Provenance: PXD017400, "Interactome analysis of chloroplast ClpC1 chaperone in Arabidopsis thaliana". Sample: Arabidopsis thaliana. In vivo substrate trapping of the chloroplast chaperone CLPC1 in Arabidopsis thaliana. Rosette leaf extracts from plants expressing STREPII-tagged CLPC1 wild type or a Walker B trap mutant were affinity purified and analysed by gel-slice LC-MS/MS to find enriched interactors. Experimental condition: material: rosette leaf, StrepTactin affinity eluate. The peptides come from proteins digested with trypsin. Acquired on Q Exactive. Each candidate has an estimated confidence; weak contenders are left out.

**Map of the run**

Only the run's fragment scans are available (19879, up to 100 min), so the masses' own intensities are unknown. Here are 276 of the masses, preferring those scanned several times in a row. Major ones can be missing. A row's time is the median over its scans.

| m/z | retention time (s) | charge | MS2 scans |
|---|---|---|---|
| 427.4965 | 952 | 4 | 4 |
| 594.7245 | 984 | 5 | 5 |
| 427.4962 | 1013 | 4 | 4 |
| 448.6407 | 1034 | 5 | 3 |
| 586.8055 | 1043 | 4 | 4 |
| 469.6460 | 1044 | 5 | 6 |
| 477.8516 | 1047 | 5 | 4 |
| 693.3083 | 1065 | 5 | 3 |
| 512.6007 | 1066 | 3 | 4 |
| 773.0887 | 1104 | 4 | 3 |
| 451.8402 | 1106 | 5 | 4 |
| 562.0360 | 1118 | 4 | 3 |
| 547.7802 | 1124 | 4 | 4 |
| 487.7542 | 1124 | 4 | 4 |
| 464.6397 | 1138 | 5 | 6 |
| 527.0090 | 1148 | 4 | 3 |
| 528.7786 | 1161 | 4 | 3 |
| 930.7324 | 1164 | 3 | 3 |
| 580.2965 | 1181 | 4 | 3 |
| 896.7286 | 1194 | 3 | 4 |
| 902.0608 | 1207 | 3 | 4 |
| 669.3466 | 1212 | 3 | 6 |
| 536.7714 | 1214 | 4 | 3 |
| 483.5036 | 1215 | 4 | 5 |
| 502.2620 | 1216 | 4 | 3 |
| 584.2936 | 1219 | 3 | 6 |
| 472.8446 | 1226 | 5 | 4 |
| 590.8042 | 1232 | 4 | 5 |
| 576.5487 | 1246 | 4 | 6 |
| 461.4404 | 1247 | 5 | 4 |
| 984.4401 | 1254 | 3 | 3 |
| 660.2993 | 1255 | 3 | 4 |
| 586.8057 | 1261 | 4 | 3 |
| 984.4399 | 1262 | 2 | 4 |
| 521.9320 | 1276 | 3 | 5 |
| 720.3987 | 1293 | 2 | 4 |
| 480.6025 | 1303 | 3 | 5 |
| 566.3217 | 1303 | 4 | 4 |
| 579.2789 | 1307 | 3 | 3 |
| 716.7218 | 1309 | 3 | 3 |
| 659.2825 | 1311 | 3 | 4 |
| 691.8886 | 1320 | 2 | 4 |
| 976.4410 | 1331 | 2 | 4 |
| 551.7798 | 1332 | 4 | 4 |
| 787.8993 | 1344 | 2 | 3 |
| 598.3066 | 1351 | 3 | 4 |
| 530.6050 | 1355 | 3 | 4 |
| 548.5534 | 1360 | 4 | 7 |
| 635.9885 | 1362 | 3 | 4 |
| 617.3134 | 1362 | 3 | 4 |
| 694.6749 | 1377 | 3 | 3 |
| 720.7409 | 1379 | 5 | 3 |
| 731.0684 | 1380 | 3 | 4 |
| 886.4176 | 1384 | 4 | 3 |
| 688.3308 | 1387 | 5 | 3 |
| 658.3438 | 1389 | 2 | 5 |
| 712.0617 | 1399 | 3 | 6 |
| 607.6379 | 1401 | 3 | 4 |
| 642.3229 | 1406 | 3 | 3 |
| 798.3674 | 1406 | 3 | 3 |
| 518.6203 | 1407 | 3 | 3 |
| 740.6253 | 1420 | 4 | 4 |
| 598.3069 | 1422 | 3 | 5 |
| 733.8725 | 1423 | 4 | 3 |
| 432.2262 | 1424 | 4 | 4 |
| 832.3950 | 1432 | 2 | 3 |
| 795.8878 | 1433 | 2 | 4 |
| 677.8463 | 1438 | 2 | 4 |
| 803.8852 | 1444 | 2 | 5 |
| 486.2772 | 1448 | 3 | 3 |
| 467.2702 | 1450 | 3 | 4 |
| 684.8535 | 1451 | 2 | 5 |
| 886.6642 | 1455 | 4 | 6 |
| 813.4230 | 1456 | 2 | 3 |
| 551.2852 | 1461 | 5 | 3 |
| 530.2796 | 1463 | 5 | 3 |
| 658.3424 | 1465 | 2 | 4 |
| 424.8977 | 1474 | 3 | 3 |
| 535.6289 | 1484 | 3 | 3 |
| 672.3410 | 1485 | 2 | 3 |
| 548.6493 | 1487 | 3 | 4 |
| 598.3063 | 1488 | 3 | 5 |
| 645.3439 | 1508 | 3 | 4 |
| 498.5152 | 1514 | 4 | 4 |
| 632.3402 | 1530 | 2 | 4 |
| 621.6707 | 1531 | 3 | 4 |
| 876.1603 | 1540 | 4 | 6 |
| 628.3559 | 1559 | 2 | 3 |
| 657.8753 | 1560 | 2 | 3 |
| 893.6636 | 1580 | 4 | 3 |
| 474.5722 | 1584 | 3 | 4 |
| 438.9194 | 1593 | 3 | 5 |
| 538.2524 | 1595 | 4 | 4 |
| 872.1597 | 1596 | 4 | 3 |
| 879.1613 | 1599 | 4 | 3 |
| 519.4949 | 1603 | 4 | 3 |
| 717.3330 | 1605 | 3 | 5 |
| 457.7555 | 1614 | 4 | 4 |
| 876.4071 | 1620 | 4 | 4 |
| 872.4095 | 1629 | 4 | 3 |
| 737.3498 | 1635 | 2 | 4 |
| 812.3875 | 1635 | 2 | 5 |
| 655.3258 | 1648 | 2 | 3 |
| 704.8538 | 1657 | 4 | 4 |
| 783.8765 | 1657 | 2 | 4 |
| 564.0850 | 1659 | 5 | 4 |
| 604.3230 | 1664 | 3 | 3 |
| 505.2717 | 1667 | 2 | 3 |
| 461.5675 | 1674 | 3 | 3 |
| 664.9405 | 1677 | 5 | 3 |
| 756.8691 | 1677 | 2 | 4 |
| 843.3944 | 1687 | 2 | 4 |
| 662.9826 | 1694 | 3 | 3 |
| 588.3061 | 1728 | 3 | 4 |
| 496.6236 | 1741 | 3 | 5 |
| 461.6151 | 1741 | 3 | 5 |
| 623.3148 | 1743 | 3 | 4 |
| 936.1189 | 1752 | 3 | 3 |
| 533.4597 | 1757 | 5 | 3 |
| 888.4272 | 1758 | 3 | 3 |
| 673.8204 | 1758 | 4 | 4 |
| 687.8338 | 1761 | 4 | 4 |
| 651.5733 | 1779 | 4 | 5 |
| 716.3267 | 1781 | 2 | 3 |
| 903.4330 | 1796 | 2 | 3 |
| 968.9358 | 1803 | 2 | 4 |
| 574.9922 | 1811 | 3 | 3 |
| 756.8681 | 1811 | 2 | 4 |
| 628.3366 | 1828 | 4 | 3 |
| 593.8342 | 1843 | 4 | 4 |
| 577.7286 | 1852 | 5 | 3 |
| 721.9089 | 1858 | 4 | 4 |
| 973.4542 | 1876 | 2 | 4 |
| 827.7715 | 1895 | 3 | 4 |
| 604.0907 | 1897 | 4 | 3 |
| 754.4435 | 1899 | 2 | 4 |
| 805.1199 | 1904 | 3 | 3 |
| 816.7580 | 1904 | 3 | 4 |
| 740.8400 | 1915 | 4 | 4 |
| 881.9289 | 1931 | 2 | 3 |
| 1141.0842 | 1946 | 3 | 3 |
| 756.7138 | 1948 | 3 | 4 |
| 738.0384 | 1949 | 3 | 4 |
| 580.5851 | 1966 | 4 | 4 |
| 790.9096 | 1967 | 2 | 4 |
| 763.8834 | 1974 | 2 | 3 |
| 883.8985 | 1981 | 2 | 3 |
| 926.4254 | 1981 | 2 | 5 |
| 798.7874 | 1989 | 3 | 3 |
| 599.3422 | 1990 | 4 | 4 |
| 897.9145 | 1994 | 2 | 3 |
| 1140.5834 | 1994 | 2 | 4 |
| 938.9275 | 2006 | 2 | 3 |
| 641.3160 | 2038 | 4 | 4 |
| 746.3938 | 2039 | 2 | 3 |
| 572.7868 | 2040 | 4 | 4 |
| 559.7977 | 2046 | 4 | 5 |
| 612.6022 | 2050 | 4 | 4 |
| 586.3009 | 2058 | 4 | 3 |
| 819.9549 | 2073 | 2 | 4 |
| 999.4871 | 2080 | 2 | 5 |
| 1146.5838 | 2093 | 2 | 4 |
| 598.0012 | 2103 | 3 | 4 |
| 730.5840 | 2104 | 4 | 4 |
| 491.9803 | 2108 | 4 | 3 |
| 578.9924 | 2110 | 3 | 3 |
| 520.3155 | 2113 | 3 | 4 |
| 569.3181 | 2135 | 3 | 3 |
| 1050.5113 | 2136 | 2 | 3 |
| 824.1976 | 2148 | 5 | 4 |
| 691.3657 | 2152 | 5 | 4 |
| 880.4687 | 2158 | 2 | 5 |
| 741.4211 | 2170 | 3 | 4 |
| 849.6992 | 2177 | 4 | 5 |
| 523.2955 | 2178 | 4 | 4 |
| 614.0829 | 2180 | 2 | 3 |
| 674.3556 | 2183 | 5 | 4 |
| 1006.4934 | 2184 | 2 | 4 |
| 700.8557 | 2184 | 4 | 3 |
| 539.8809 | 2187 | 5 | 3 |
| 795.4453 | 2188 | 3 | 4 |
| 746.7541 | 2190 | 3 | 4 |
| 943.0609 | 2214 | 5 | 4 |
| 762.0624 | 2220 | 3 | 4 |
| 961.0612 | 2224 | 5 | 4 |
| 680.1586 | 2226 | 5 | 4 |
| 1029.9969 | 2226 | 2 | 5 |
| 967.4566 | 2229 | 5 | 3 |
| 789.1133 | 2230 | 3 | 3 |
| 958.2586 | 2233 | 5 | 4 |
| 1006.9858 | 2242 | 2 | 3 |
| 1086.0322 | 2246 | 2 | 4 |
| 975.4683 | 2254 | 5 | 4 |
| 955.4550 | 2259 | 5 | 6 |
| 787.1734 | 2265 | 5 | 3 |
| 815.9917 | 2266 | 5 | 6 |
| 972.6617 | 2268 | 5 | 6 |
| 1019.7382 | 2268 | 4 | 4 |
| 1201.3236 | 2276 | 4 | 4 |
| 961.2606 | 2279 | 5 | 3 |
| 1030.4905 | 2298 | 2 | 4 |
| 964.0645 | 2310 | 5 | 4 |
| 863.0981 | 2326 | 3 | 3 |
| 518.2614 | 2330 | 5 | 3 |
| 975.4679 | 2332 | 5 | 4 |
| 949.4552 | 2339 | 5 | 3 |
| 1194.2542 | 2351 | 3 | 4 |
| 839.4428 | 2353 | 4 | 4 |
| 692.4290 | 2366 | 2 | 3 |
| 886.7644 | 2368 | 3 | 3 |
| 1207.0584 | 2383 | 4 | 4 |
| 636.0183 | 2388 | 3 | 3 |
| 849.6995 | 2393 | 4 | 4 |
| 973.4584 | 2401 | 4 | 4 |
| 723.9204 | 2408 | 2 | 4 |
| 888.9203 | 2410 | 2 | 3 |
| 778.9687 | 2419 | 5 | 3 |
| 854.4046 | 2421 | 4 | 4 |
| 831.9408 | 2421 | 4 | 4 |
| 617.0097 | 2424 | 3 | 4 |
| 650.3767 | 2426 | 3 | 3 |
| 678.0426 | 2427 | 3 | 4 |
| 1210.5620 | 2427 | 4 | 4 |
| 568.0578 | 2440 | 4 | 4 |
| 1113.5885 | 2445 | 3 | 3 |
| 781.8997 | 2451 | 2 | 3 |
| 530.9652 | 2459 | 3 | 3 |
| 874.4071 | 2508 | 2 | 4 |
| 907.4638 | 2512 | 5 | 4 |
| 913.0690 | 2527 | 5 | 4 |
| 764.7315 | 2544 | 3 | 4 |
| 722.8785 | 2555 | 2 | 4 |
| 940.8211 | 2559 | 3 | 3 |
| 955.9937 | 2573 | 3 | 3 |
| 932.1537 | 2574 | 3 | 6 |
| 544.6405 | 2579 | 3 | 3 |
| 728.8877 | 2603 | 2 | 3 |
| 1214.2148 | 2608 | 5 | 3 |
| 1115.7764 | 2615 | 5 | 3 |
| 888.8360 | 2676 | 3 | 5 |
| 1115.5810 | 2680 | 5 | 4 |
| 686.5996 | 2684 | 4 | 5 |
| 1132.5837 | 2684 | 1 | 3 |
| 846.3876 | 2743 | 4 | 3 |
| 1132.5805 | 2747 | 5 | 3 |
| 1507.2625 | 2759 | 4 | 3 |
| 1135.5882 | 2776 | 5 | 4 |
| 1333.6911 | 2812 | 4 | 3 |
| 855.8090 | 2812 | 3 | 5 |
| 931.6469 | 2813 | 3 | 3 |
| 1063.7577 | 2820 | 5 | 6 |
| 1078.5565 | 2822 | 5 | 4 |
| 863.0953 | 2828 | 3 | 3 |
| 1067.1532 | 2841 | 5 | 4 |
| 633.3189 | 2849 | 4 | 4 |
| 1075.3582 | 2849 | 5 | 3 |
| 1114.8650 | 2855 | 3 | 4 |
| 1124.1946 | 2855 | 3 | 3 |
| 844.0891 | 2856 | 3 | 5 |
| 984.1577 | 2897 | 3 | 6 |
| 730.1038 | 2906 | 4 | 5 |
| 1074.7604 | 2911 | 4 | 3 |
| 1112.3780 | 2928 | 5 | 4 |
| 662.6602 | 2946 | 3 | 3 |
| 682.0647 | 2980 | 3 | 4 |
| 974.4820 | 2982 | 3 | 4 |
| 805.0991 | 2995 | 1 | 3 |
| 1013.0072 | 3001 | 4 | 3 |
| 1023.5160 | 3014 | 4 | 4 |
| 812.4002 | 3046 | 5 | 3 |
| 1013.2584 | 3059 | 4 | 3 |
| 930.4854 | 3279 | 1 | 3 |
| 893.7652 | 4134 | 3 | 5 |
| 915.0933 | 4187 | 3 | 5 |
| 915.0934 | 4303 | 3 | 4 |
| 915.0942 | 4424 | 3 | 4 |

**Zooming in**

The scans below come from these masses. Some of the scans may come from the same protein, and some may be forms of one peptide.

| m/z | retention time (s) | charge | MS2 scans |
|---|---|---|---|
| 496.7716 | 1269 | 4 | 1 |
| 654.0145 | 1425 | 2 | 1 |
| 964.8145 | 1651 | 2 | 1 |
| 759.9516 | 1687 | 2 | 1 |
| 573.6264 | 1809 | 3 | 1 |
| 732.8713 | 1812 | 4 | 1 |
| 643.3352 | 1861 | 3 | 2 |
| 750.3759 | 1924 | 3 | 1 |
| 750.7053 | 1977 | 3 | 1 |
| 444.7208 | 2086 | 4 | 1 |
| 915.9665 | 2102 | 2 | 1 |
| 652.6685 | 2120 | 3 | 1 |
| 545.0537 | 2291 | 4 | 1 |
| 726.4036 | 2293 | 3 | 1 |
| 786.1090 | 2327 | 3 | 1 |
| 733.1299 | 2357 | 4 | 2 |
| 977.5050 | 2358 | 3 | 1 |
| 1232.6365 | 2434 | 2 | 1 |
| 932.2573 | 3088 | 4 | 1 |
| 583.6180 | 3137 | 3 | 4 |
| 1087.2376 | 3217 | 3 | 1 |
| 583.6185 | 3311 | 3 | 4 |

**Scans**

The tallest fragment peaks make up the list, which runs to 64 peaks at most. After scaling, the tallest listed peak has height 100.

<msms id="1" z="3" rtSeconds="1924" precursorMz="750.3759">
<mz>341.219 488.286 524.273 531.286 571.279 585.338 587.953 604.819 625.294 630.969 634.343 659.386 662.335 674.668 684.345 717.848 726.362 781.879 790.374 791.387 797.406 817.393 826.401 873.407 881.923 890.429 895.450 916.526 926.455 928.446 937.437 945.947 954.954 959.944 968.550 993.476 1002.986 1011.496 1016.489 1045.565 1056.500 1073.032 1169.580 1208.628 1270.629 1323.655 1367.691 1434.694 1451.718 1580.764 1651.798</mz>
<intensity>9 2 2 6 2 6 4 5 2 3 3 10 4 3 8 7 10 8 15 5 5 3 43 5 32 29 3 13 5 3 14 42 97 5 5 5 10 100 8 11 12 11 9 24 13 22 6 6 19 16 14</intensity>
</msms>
Putative IDs:
* NLIEQAEQDYEKEKLNER: 0.99
Explained peaks: b3 = 341.219, y4 = 531.286, y9^2 = 604.819, y5 = 659.386, y10^2 = 662.335, y16^3 = 674.668, y11-NH3^2 = 717.848, y11^2 = 726.362, y12-H2O^2 = 781.879, y13-H2O^2 = 817.393, y13^2 = 826.401, y14-NH3^2 = 881.923, y14^2 = 890.429, y7 = 916.526, b8 = 926.455, y15-H2O^2 = 945.947, y15^2 = 954.954, y16-NH3^2 = 1002.986, y16^2 = 1011.496, y8 = 1045.565, y9 = 1208.628, y10 = 1323.655, y11-NH3 = 1434.694, y11 = 1451.718, y12 = 1580.764, y13 = 1651.798

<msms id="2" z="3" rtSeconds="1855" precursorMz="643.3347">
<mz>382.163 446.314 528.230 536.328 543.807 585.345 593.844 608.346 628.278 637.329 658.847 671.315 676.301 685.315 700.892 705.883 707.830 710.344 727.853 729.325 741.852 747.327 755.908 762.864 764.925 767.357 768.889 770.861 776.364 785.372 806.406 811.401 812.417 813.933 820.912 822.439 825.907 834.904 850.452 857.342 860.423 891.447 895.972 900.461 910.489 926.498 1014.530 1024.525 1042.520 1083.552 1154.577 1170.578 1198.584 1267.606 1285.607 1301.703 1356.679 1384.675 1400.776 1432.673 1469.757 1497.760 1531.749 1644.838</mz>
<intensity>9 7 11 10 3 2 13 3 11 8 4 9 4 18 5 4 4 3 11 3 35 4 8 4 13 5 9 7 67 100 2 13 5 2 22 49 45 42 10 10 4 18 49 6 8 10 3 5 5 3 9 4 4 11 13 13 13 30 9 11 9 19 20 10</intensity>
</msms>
Putative IDs:
* HFDQVDDQDRLLSVLK: 0.99
Explained peaks: b4 = 528.230, y9^2 = 536.328, y10^2 = 593.844, prec-H2O^3 = 637.329, b11-H2O^2 = 676.301, b11^2 = 685.315, y12^2 = 700.892, b12^2 = 741.852, y13-H2O^2 = 755.908, y13^2 = 764.925, b13-H2O^2 = 776.364, b13^2 = 785.372, y14-NH3^2 = 813.933, y14^2 = 822.439, b14-H2O^2 = 825.907, b14^2 = 834.904, b7 = 857.342, b15^2 = 891.447, y15^2 = 895.972, y11 = 1301.703, y12 = 1400.776

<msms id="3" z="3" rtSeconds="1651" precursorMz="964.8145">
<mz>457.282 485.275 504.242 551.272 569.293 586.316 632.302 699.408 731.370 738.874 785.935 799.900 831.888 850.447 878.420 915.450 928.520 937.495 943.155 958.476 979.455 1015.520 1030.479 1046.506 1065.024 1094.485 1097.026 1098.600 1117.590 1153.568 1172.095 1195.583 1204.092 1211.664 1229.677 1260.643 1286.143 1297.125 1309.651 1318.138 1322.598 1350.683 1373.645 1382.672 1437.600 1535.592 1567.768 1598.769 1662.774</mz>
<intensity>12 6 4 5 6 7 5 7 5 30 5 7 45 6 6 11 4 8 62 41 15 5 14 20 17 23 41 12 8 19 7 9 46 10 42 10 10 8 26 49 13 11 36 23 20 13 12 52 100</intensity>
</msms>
Putative IDs:
* KQDITITGASTLPKDEVDTM(+15.99)VQEAER isolated at M+1: 0.90
Explained peaks: a4 = 457.282, b4 = 485.275, y4 = 504.242, b5-NH3 = 569.293, b5 = 586.316, y5 = 632.302, b6 = 699.408, y6 = 731.370, y14^2 = 831.888, b9 = 928.520, prec-CH4SO^3 = 943.155, prec-H2O^3 = 958.476, y8 = 979.455, y9-CH4SO = 1030.479, y19^2 = 1046.506, y20-CH4SO^2 = 1065.024, y9 = 1094.485, y20^2 = 1097.026, y21^2 = 1153.568, y22-CH4SO^2 = 1172.095, y22-NH3^2 = 1195.583, y22^2 = 1204.092, b12-H2O = 1211.664, b12 = 1229.677, y23^2 = 1260.643, b24-NH3^2 = 1286.143, y24-NH3^2 = 1309.651, y24^2 = 1318.138, y11 = 1322.598, y14-CH4SO = 1598.769, y14 = 1662.774

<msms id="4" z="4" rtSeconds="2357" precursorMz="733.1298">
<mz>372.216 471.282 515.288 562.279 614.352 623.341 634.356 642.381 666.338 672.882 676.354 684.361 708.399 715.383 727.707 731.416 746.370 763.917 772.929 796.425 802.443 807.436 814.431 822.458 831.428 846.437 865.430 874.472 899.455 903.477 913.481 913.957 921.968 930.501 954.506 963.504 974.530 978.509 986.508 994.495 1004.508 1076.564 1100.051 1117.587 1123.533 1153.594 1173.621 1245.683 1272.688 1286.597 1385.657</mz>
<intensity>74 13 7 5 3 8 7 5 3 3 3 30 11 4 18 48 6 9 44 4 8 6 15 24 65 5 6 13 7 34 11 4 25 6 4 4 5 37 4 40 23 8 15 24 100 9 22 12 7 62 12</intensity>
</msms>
Putative IDs:
* KPTDIEFYEYVEAVKLTGDPYVPAGK: 0.99
Explained peaks: b9^2 = 562.279, y12-H2O^2 = 614.352, y12^2 = 623.341, y6 = 634.356, b6-H2O = 666.338, y13^2 = 672.882, b17^3 = 676.354, b6 = 684.361, y14^2 = 708.399, y7 = 731.416, y15-H2O^2 = 763.917, y15^2 = 772.929, y16^2 = 822.458, b7 = 831.428, y8 = 846.437, b16-H2O^2 = 954.506, b16^2 = 963.504, y10-H2O = 986.508, b8 = 994.495, y10 = 1004.508, b19^2 = 1100.051, y11 = 1117.587, b9 = 1123.533, y12 = 1245.683, b10 = 1286.597, b11 = 1385.657

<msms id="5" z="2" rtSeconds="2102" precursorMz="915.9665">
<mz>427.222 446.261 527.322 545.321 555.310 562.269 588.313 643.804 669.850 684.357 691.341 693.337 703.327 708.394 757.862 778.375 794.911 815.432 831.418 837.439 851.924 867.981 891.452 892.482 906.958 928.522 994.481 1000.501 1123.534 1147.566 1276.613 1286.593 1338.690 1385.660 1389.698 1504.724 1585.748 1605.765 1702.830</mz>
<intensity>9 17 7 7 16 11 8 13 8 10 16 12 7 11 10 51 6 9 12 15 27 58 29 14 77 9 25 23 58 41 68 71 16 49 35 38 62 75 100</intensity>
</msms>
Against scan 4, this peptide measures about 1098.57 Da lighter. Shared peaks include scan 4's b6, b7, b8, b9, b9^2, b10 and b11.
Putative IDs:
* KPTDIEFYEYVEAVK: 0.99
Explained peaks: PTDI internal = 427.222, y4 = 446.261, y5-H2O = 527.322, y5 = 545.321, b5 = 555.310, b9^2 = 562.269, b10^2 = 643.804, b6 = 684.357, b11^2 = 693.337, PTDIEF internal = 703.327, y6 = 708.394, b12^2 = 757.862, b7 = 831.418, y7 = 837.439, y14^2 = 851.924, prec-H2O^2 = 906.958, b8 = 994.481, y8 = 1000.501, b9 = 1123.534, y9 = 1147.566, y10 = 1276.613, b10 = 1286.593, b11 = 1385.660, y11 = 1389.698, y12 = 1504.724, b13 = 1585.748, y13 = 1605.765, y14 = 1702.830

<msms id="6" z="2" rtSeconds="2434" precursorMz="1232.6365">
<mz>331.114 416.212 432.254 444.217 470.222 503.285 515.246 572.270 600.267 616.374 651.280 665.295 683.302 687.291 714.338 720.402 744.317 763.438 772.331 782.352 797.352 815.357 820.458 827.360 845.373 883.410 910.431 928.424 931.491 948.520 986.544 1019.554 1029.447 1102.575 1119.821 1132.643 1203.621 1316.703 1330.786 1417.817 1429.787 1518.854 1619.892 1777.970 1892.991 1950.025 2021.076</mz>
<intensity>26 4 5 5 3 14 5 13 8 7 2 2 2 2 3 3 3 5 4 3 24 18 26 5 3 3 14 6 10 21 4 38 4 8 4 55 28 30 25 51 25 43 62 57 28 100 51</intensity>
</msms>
Putative IDs:
* TNDLAGDGTTTSVVLAQGFIAEGVK: 0.99
Explained peaks: b4 = 444.217, y5 = 503.285, b5 = 515.246, b6 = 572.270, y6 = 616.374, b7 = 687.291, b8 = 744.317, y7 = 763.438, y8 = 820.458, b9-H2O = 827.360, b9 = 845.373, y9-NH3 = 931.491, y9 = 948.520, y10 = 1019.554, b11-H2O = 1029.447, y11 = 1132.643, y13 = 1330.786, y14 = 1417.817, y15 = 1518.854, y16 = 1619.892, y18 = 1777.970, y19 = 1892.991, y20 = 1950.025, y21 = 2021.076

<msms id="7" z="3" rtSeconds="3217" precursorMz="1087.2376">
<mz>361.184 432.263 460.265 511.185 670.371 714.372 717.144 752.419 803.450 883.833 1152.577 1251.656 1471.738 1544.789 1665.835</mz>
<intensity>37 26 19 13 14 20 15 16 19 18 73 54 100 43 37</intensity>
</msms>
Putative IDs:
* FVNVPFVIADATTLTQAGYVGEDVESILYK: 0.60
* something else: 0.40
Explained peaks: b3 = 361.184, a4 = 432.263, b4 = 460.265, y6 = 752.419, b7 = 803.450, y10 = 1152.577, y11 = 1251.656, y13 = 1471.738

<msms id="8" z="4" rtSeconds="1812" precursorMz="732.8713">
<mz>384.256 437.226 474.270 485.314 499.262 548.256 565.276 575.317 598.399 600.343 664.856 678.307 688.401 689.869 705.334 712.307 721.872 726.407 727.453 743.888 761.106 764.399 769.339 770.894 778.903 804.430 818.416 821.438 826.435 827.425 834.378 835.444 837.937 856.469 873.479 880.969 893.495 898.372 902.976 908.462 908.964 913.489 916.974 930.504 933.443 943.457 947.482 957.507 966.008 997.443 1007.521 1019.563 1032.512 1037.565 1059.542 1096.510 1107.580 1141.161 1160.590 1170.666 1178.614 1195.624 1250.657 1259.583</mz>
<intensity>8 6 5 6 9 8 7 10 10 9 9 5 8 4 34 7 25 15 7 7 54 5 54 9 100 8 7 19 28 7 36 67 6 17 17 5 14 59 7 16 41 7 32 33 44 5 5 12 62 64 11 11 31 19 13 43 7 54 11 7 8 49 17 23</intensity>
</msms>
Putative IDs:
* KGVVTLEEGKSAENNLYVVEGM(+15.99)QFDR: 0.99
Explained peaks: b4 = 384.256, b5 = 485.314, y4-NH3 = 548.256, y4 = 565.276, b6 = 598.399, b12^2 = 600.343, b13^2 = 664.856, y11-NH3^2 = 678.307, y6-CH4SO = 705.334, y5 = 712.307, b14^2 = 721.872, y6 = 769.339, b15^2 = 778.903, b16-H2O^2 = 826.435, y7-CH4SO = 834.378, b16^2 = 835.444, b8 = 856.469, y7 = 898.372, b17-NH3^2 = 908.462, b9 = 913.489, b17^2 = 916.974, y8-CH4SO = 933.443, b18-H2O^2 = 957.507, y8 = 997.443, b19-NH3^2 = 1007.521, y9-CH4SO = 1032.512, y9 = 1096.510, y10 = 1259.583

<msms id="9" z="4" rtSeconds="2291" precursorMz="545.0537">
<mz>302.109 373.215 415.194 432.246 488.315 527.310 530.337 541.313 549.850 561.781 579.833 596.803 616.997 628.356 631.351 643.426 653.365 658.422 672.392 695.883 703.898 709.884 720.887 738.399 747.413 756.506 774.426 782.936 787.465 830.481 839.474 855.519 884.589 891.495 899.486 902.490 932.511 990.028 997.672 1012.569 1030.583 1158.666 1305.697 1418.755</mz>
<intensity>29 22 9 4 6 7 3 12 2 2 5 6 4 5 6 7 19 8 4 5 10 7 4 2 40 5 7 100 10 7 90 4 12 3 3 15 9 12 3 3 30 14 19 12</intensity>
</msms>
Putative IDs:
* VVDWLASTFKKDEGIDLLK: 0.99
Explained peaks: y4 = 488.315, y10^2 = 579.833, y11^2 = 653.365, y6 = 658.422, b12^2 = 695.883, y12^2 = 703.898, y13-H2O^2 = 738.399, y13^2 = 747.413, y14-NH3^2 = 774.426, y14^2 = 782.936, y7 = 787.465, y15-H2O^2 = 830.481, y15^2 = 839.474, y8 = 902.490, y16^2 = 932.511, y17^2 = 990.028, y9-H2O = 1012.569, y9 = 1030.583, y10 = 1158.666

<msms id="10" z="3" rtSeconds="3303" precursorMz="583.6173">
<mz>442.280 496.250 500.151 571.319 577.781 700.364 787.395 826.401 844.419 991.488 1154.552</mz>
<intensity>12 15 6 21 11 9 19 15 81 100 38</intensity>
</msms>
Putative IDs:
* VMQDHFHWPHMKR: 0.35
* something else: 0.65
Explained peaks: y7^2 = 496.250, y4 = 571.319, y7 = 991.488

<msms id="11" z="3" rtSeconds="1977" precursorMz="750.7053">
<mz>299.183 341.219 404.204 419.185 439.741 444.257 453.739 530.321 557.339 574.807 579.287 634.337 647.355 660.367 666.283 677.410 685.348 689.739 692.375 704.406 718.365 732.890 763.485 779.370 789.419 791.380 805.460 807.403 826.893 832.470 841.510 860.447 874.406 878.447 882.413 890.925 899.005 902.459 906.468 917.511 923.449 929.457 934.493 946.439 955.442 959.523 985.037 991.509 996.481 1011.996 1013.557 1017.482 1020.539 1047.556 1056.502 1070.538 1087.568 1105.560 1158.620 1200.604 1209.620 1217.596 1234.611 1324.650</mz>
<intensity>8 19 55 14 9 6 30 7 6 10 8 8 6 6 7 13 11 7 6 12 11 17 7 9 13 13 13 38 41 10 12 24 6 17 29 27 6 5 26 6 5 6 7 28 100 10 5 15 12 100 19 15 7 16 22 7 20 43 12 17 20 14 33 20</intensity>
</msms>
Relative to scan 1, this peptide measures about 0.99 Da heavier. Shared peaks include scan 1's b3. Moved by the same mass, divided by the ion's charge: that scan's y5 to 660.367, y7 to 917.511, y9 to 1209.620, y10 to 1324.650, y13^2 to 826.893.
Putative IDs:
* NLIEQAEQDYEKEKLN(+0.98)ER: 0.90
Explained peaks: b3 = 341.219, y3 = 419.185, y5 = 660.367, y6 = 789.419, y12^2 = 791.380, y13^2 = 826.893, y14-NH3^2 = 882.413, y14^2 = 890.925, y7 = 917.511, y15-H2O^2 = 946.439, y15^2 = 955.442, y16^2 = 1011.996, y9 = 1209.620, y10 = 1324.650

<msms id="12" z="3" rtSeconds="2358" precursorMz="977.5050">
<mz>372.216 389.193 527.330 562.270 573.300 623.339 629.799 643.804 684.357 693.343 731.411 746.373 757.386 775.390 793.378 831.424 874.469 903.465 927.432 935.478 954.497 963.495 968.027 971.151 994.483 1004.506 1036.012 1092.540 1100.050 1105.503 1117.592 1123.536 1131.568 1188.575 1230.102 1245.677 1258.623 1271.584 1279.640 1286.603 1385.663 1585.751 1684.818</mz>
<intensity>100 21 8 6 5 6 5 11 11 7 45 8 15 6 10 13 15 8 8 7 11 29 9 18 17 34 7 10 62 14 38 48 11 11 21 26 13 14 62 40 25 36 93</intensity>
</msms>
Putative IDs:
* KPTDIEFYEYVEAVKLTGDPYVPAGK isolated at M+1: 0.99
Explained peaks: b9^2 = 562.270, y12^2 = 623.339, b10^2 = 643.804, b6 = 684.357, b11^2 = 693.343, y7 = 731.411, b13^2 = 793.378, b7 = 831.424, y9 = 903.465, b16-H2O^2 = 954.497, b16^2 = 963.495, prec-H2O^3 = 971.151, b8 = 994.483, y10 = 1004.506, b19^2 = 1100.050, y11 = 1117.592, b9 = 1123.536, b21^2 = 1230.102, y12 = 1245.677, b22^2 = 1279.640, b10 = 1286.603, b11 = 1385.663, b13 = 1585.751, b14 = 1684.818

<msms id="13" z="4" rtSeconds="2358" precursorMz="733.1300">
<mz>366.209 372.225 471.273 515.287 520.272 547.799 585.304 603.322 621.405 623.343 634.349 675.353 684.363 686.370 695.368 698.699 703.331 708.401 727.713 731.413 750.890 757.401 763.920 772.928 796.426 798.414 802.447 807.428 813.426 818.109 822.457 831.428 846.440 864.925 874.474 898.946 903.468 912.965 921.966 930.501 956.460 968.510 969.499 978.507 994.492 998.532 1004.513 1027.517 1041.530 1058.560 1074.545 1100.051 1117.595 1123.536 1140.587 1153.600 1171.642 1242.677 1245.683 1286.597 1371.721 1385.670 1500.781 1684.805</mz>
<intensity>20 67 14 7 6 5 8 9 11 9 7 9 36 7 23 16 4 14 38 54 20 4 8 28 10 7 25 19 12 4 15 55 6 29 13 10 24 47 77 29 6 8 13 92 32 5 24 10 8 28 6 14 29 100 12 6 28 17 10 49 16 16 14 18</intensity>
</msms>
Same precursor as scan 4 and at about the same time. Recurring here: that scan's y8, y10, y11, y12, y12^2, y14^2, y15^2 and y16^2.
Putative IDs:
* KPTDIEFYEYVEAVKLTGDPYVPAGK: 0.99
Explained peaks: y7^2 = 366.209, y4 = 372.225, PYVPAG internal = 585.304, y12^2 = 623.343, b6 = 684.363, b18^3 = 695.368, PTDIEF internal = 703.331, y14^2 = 708.401, y7 = 731.413, y15-H2O^2 = 763.920, y15^2 = 772.928, b7-H2O = 813.426, y16^2 = 822.457, b7 = 831.428, y8 = 846.440, y9 = 903.468, y18^2 = 968.510, b8 = 994.492, y10 = 1004.513, y19-NH3^2 = 1041.530, b19^2 = 1100.051, y11 = 1117.595, b9 = 1123.536, y12 = 1245.683, b10 = 1286.597, b11 = 1385.670, b14 = 1684.805

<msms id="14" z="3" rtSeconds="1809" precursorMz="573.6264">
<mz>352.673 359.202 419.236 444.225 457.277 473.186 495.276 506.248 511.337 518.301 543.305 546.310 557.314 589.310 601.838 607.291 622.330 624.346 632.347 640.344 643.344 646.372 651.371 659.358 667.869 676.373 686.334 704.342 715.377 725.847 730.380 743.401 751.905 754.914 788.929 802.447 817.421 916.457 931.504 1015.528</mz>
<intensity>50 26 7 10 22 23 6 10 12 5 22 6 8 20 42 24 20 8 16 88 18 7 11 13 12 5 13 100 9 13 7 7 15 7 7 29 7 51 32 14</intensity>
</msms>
Putative IDs:
* WKEIFPDVPTM(+15.99)PSR: 0.99
Explained peaks: y6^2 = 352.673, y3 = 359.202, b3 = 444.225, y4 = 506.248, KEIF internal = 518.301, b4 = 557.314, y5 = 607.291, y6-CH4SO = 640.344, y6-H2O = 686.334, y6 = 704.342, b7 = 916.457, b8 = 1015.528

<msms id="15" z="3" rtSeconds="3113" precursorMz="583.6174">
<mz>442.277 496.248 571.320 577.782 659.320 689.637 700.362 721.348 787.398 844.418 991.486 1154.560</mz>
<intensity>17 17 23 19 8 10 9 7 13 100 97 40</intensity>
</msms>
Putative IDs: unassigned

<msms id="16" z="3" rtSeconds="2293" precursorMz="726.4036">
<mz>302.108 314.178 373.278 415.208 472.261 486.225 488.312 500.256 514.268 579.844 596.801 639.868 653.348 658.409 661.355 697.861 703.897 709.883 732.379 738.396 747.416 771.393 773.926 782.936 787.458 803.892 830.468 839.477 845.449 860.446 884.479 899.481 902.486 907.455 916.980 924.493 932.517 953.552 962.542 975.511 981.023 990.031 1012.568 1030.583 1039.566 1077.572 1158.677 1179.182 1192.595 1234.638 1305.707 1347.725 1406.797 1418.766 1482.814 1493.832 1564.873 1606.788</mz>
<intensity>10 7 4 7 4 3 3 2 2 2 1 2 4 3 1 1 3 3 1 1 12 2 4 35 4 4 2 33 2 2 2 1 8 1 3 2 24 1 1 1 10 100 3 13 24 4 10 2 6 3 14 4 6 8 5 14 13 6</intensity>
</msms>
Same neutral mass as scan 9, in a different charge state and at about the same time. Shared peaks include scan 9's y10, y10^2, y12^2, y13^2, y14^2, y15^2, y16^2 and y17^2.
Putative IDs:
* VVDWLASTFKKDEGIDLLK: 0.99
Explained peaks: y3 = 373.278, a4 = 472.261, y4 = 488.312, b4 = 500.256, VDWL internal = 514.268, y10^2 = 579.844, y6 = 658.409, y12^2 = 703.897, y13^2 = 747.416, y14-H2O^2 = 773.926, y14^2 = 782.936, y7 = 787.458, y15-H2O^2 = 830.468, y15^2 = 839.477, b15^2 = 845.449, y8-H2O = 884.479, y8 = 902.486, y16^2 = 932.517, y17-H2O^2 = 981.023, y17^2 = 990.031, y9-H2O = 1012.568, y9 = 1030.583, y18^2 = 1039.566, y10 = 1158.677, y12 = 1406.797, y13 = 1493.832, y14 = 1564.873

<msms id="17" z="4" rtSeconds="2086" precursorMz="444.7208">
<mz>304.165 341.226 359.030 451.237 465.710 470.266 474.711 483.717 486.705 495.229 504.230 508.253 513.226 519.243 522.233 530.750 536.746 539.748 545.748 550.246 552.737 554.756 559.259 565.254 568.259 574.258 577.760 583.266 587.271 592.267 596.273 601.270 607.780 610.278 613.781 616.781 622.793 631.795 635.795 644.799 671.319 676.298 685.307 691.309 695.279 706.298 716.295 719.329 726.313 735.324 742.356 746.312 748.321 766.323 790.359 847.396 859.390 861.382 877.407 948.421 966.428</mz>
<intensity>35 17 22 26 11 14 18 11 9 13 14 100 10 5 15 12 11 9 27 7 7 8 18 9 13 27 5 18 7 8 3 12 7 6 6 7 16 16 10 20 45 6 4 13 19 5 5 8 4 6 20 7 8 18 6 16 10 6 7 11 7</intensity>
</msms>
Putative IDs: unidentified

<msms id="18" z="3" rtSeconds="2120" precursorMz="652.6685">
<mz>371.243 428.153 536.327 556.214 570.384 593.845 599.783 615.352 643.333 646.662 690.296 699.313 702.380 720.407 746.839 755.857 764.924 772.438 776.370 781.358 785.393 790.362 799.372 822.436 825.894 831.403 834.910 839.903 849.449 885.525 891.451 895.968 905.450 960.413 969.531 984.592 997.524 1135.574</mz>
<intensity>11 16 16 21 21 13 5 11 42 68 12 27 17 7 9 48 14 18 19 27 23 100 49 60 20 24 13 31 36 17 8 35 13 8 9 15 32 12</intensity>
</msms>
Relative to scan 2, the neutral mass is about 28.00 Da heavier. Shared peaks include scan 2's y9^2, y10^2, y13^2, y14^2 and y15^2. Moved by the same mass, divided by the ion's charge: scan 2's b11^2 to 699.313, b12^2 to 755.857, b13^2 to 799.372, b15^2 to 905.450.
Putative IDs:
* (+27.99)-HFDQVDDQDRLLSVLK: 0.85
* something else: 0.15
Explained peaks: b3 = 428.153, y9^2 = 536.327, b4 = 556.214, y10^2 = 593.845, prec-H2O^3 = 646.662, b11-H2O^2 = 690.296, b11^2 = 699.313, b12-H2O^2 = 746.839, b12^2 = 755.857, y13^2 = 764.924, b13-H2O^2 = 790.362, b13^2 = 799.372, y14^2 = 822.436, b14-H2O^2 = 839.903, y15^2 = 895.968, b15^2 = 905.450

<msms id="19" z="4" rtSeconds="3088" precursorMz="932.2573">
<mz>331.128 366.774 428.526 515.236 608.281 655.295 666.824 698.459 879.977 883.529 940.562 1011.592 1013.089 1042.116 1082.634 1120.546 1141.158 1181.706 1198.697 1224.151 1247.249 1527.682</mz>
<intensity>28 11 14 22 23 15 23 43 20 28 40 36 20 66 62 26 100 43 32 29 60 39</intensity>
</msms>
Putative IDs:
* TNDLAGDGTTTSVVLAQGFIAEGVKVVAAGANPVLITR: 0.90
Explained peaks: b3 = 331.128, b5 = 515.236, y6 = 698.459, y8 = 883.529, y9 = 940.562, y10 = 1011.592, y20^2 = 1013.089, y11 = 1082.634, y23^2 = 1141.158, y12 = 1181.706, y25^2 = 1247.249

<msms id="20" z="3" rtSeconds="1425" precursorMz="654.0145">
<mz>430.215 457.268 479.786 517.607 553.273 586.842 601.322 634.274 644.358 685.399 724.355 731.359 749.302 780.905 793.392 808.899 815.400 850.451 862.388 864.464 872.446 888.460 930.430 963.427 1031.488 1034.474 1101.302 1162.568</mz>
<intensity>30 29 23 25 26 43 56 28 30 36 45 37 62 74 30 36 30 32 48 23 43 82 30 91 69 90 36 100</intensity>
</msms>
Putative IDs:
* LASKVDAIKATLDNDEEK: 0.99
Explained peaks: y5 = 634.274, b7 = 685.399, y13^2 = 731.359, y6 = 749.302, y14^2 = 780.905, y7 = 862.388, y16^2 = 888.460, y8 = 963.427, y9 = 1034.474, y10 = 1162.568

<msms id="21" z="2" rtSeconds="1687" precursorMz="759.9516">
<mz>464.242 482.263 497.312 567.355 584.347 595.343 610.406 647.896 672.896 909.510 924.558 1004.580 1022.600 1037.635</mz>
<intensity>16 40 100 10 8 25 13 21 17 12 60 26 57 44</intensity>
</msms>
Putative IDs:
* (-17.03)-QLKELGEKIPGPVK: 0.90
Explained peaks: b4 = 482.263, y5 = 497.312, a5 = 567.355, b5 = 595.343, y6 = 610.406, y12^2 = 647.896, b8 = 909.510, y9 = 924.558, b9-H2O = 1004.580, b9 = 1022.600, y10 = 1037.635

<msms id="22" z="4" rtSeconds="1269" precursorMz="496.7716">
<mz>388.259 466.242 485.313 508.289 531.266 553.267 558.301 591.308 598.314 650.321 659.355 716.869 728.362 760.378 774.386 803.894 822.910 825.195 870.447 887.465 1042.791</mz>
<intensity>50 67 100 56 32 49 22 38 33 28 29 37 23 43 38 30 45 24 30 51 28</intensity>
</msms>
Putative IDs:
* VIKDENGNVKLDC(+71.04)PAIGK: 0.40
* something else: 0.60
Explained peaks: y4 = 388.259, y5 = 485.313, y9^2 = 508.289, KLDC(+71.04) internal = 531.266, y16^3 = 591.308, y6 = 659.355, y7 = 774.386, b8 = 870.447, y8 = 887.465

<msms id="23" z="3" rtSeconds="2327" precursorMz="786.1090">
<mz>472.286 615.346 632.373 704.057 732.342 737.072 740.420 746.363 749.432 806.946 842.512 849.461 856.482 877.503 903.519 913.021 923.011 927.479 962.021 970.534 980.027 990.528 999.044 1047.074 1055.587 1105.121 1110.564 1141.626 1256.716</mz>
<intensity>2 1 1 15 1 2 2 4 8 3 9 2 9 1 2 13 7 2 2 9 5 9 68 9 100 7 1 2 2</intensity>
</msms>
Putative IDs:
* FVIGDIVDRLSGNQPLKESLR: 0.99
Explained peaks: y5-NH3 = 615.346, y5 = 632.373, y19^3 = 704.057, y13-H2O^2 = 740.420, y13^2 = 749.432, y14^2 = 806.946, y7 = 842.512, y15^2 = 856.482, y16^2 = 913.021, y17-NH3^2 = 962.021, y17^2 = 970.534, y18-NH3^2 = 990.528, y18^2 = 999.044, y19-NH3^2 = 1047.074, y19^2 = 1055.587, y20^2 = 1105.121, y10 = 1141.626

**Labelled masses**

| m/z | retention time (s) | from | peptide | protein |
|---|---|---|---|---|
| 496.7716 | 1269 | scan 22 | VIKDENGNVKLDC(+71.04)PAIGK (only a guess) | HSP70-7, if the peptide is right |
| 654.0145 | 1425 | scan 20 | LASKVDAIKATLDNDEEK | CPN60B1 |
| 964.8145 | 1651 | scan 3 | KQDITITGASTLPKDEVDTM(+15.99)VQEAER isolated at M+1 | HSP70-7 |
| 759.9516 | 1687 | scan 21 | (-17.03)-QLKELGEKIPGPVK | HSP70-7 |
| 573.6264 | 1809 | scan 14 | WKEIFPDVPTM(+15.99)PSR | EX1 |
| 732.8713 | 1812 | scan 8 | KGVVTLEEGKSAENNLYVVEGM(+15.99)QFDR | CPN60B1 (or a close relative) |
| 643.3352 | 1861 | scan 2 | HFDQVDDQDRLLSVLK | EX1 |
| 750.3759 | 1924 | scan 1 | NLIEQAEQDYEKEKLNER | CPN60B1 (or a close relative) |
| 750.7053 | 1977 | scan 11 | NLIEQAEQDYEKEKLN(+0.98)ER | CPN60B1 (or a close relative) |
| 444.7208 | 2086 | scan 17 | not assigned | - |
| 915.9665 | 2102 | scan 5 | KPTDIEFYEYVEAVK | EX1 |
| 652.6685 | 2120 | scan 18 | (+27.99)-HFDQVDDQDRLLSVLK | EX1 |
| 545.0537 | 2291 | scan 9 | VVDWLASTFKKDEGIDLLK | HSP70-7 |
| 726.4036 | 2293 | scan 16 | VVDWLASTFKKDEGIDLLK | HSP70-7 |
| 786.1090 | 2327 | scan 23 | FVIGDIVDRLSGNQPLKESLR | EX1 |
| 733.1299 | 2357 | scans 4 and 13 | KPTDIEFYEYVEAVKLTGDPYVPAGK | EX1 |
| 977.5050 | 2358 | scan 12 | KPTDIEFYEYVEAVKLTGDPYVPAGK isolated at M+1 | EX1 |
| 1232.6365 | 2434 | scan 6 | TNDLAGDGTTTSVVLAQGFIAEGVK | CPN60B1 (or a close relative) |
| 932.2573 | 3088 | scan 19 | TNDLAGDGTTTSVVLAQGFIAEGVKVVAAGANPVLITR | CPN60B1 (or a close relative) |
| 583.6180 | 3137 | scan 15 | not assigned | - |
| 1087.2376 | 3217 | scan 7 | FVNVPFVIADATTLTQAGYVGEDVESILYK (uncertain) | CLPX1, if the peptide is right |
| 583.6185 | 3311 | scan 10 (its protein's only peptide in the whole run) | VMQDHFHWPHMKR (only a guess) | RNA-directed DNA polymerase (Q9LQH2), if the peptide is right (rests on one peptide) |

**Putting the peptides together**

- Scans 1, 6, 8, 11, 19 and 20: 5 peptides of Chaperonin 60 subunit beta 1, chloroplastic (CPN60B1, P21240). These scans cover residues 136-173, 226-251, 405-422 and 476-493 of its 600 residues. 4 of the peptides could also come from a close relative.
- Scans 2, 4, 5, 12, 13, 14, 18 and 23: 5 peptides of Protein EXECUTER 1, chloroplastic (EX1, Q93YW0). These scans cover residues 119-134, 264-277, 413-433 and 573-598 of its 684 residues.
- Scans 3, 9, 16 and 21: 3 peptides of Heat shock 70 kDa protein 7, chloroplastic (HSP70-7, Q9LTX9). These scans cover residues 307-325, 567-592 and 620-633 of its 718 residues. Scan 22 may belong here too.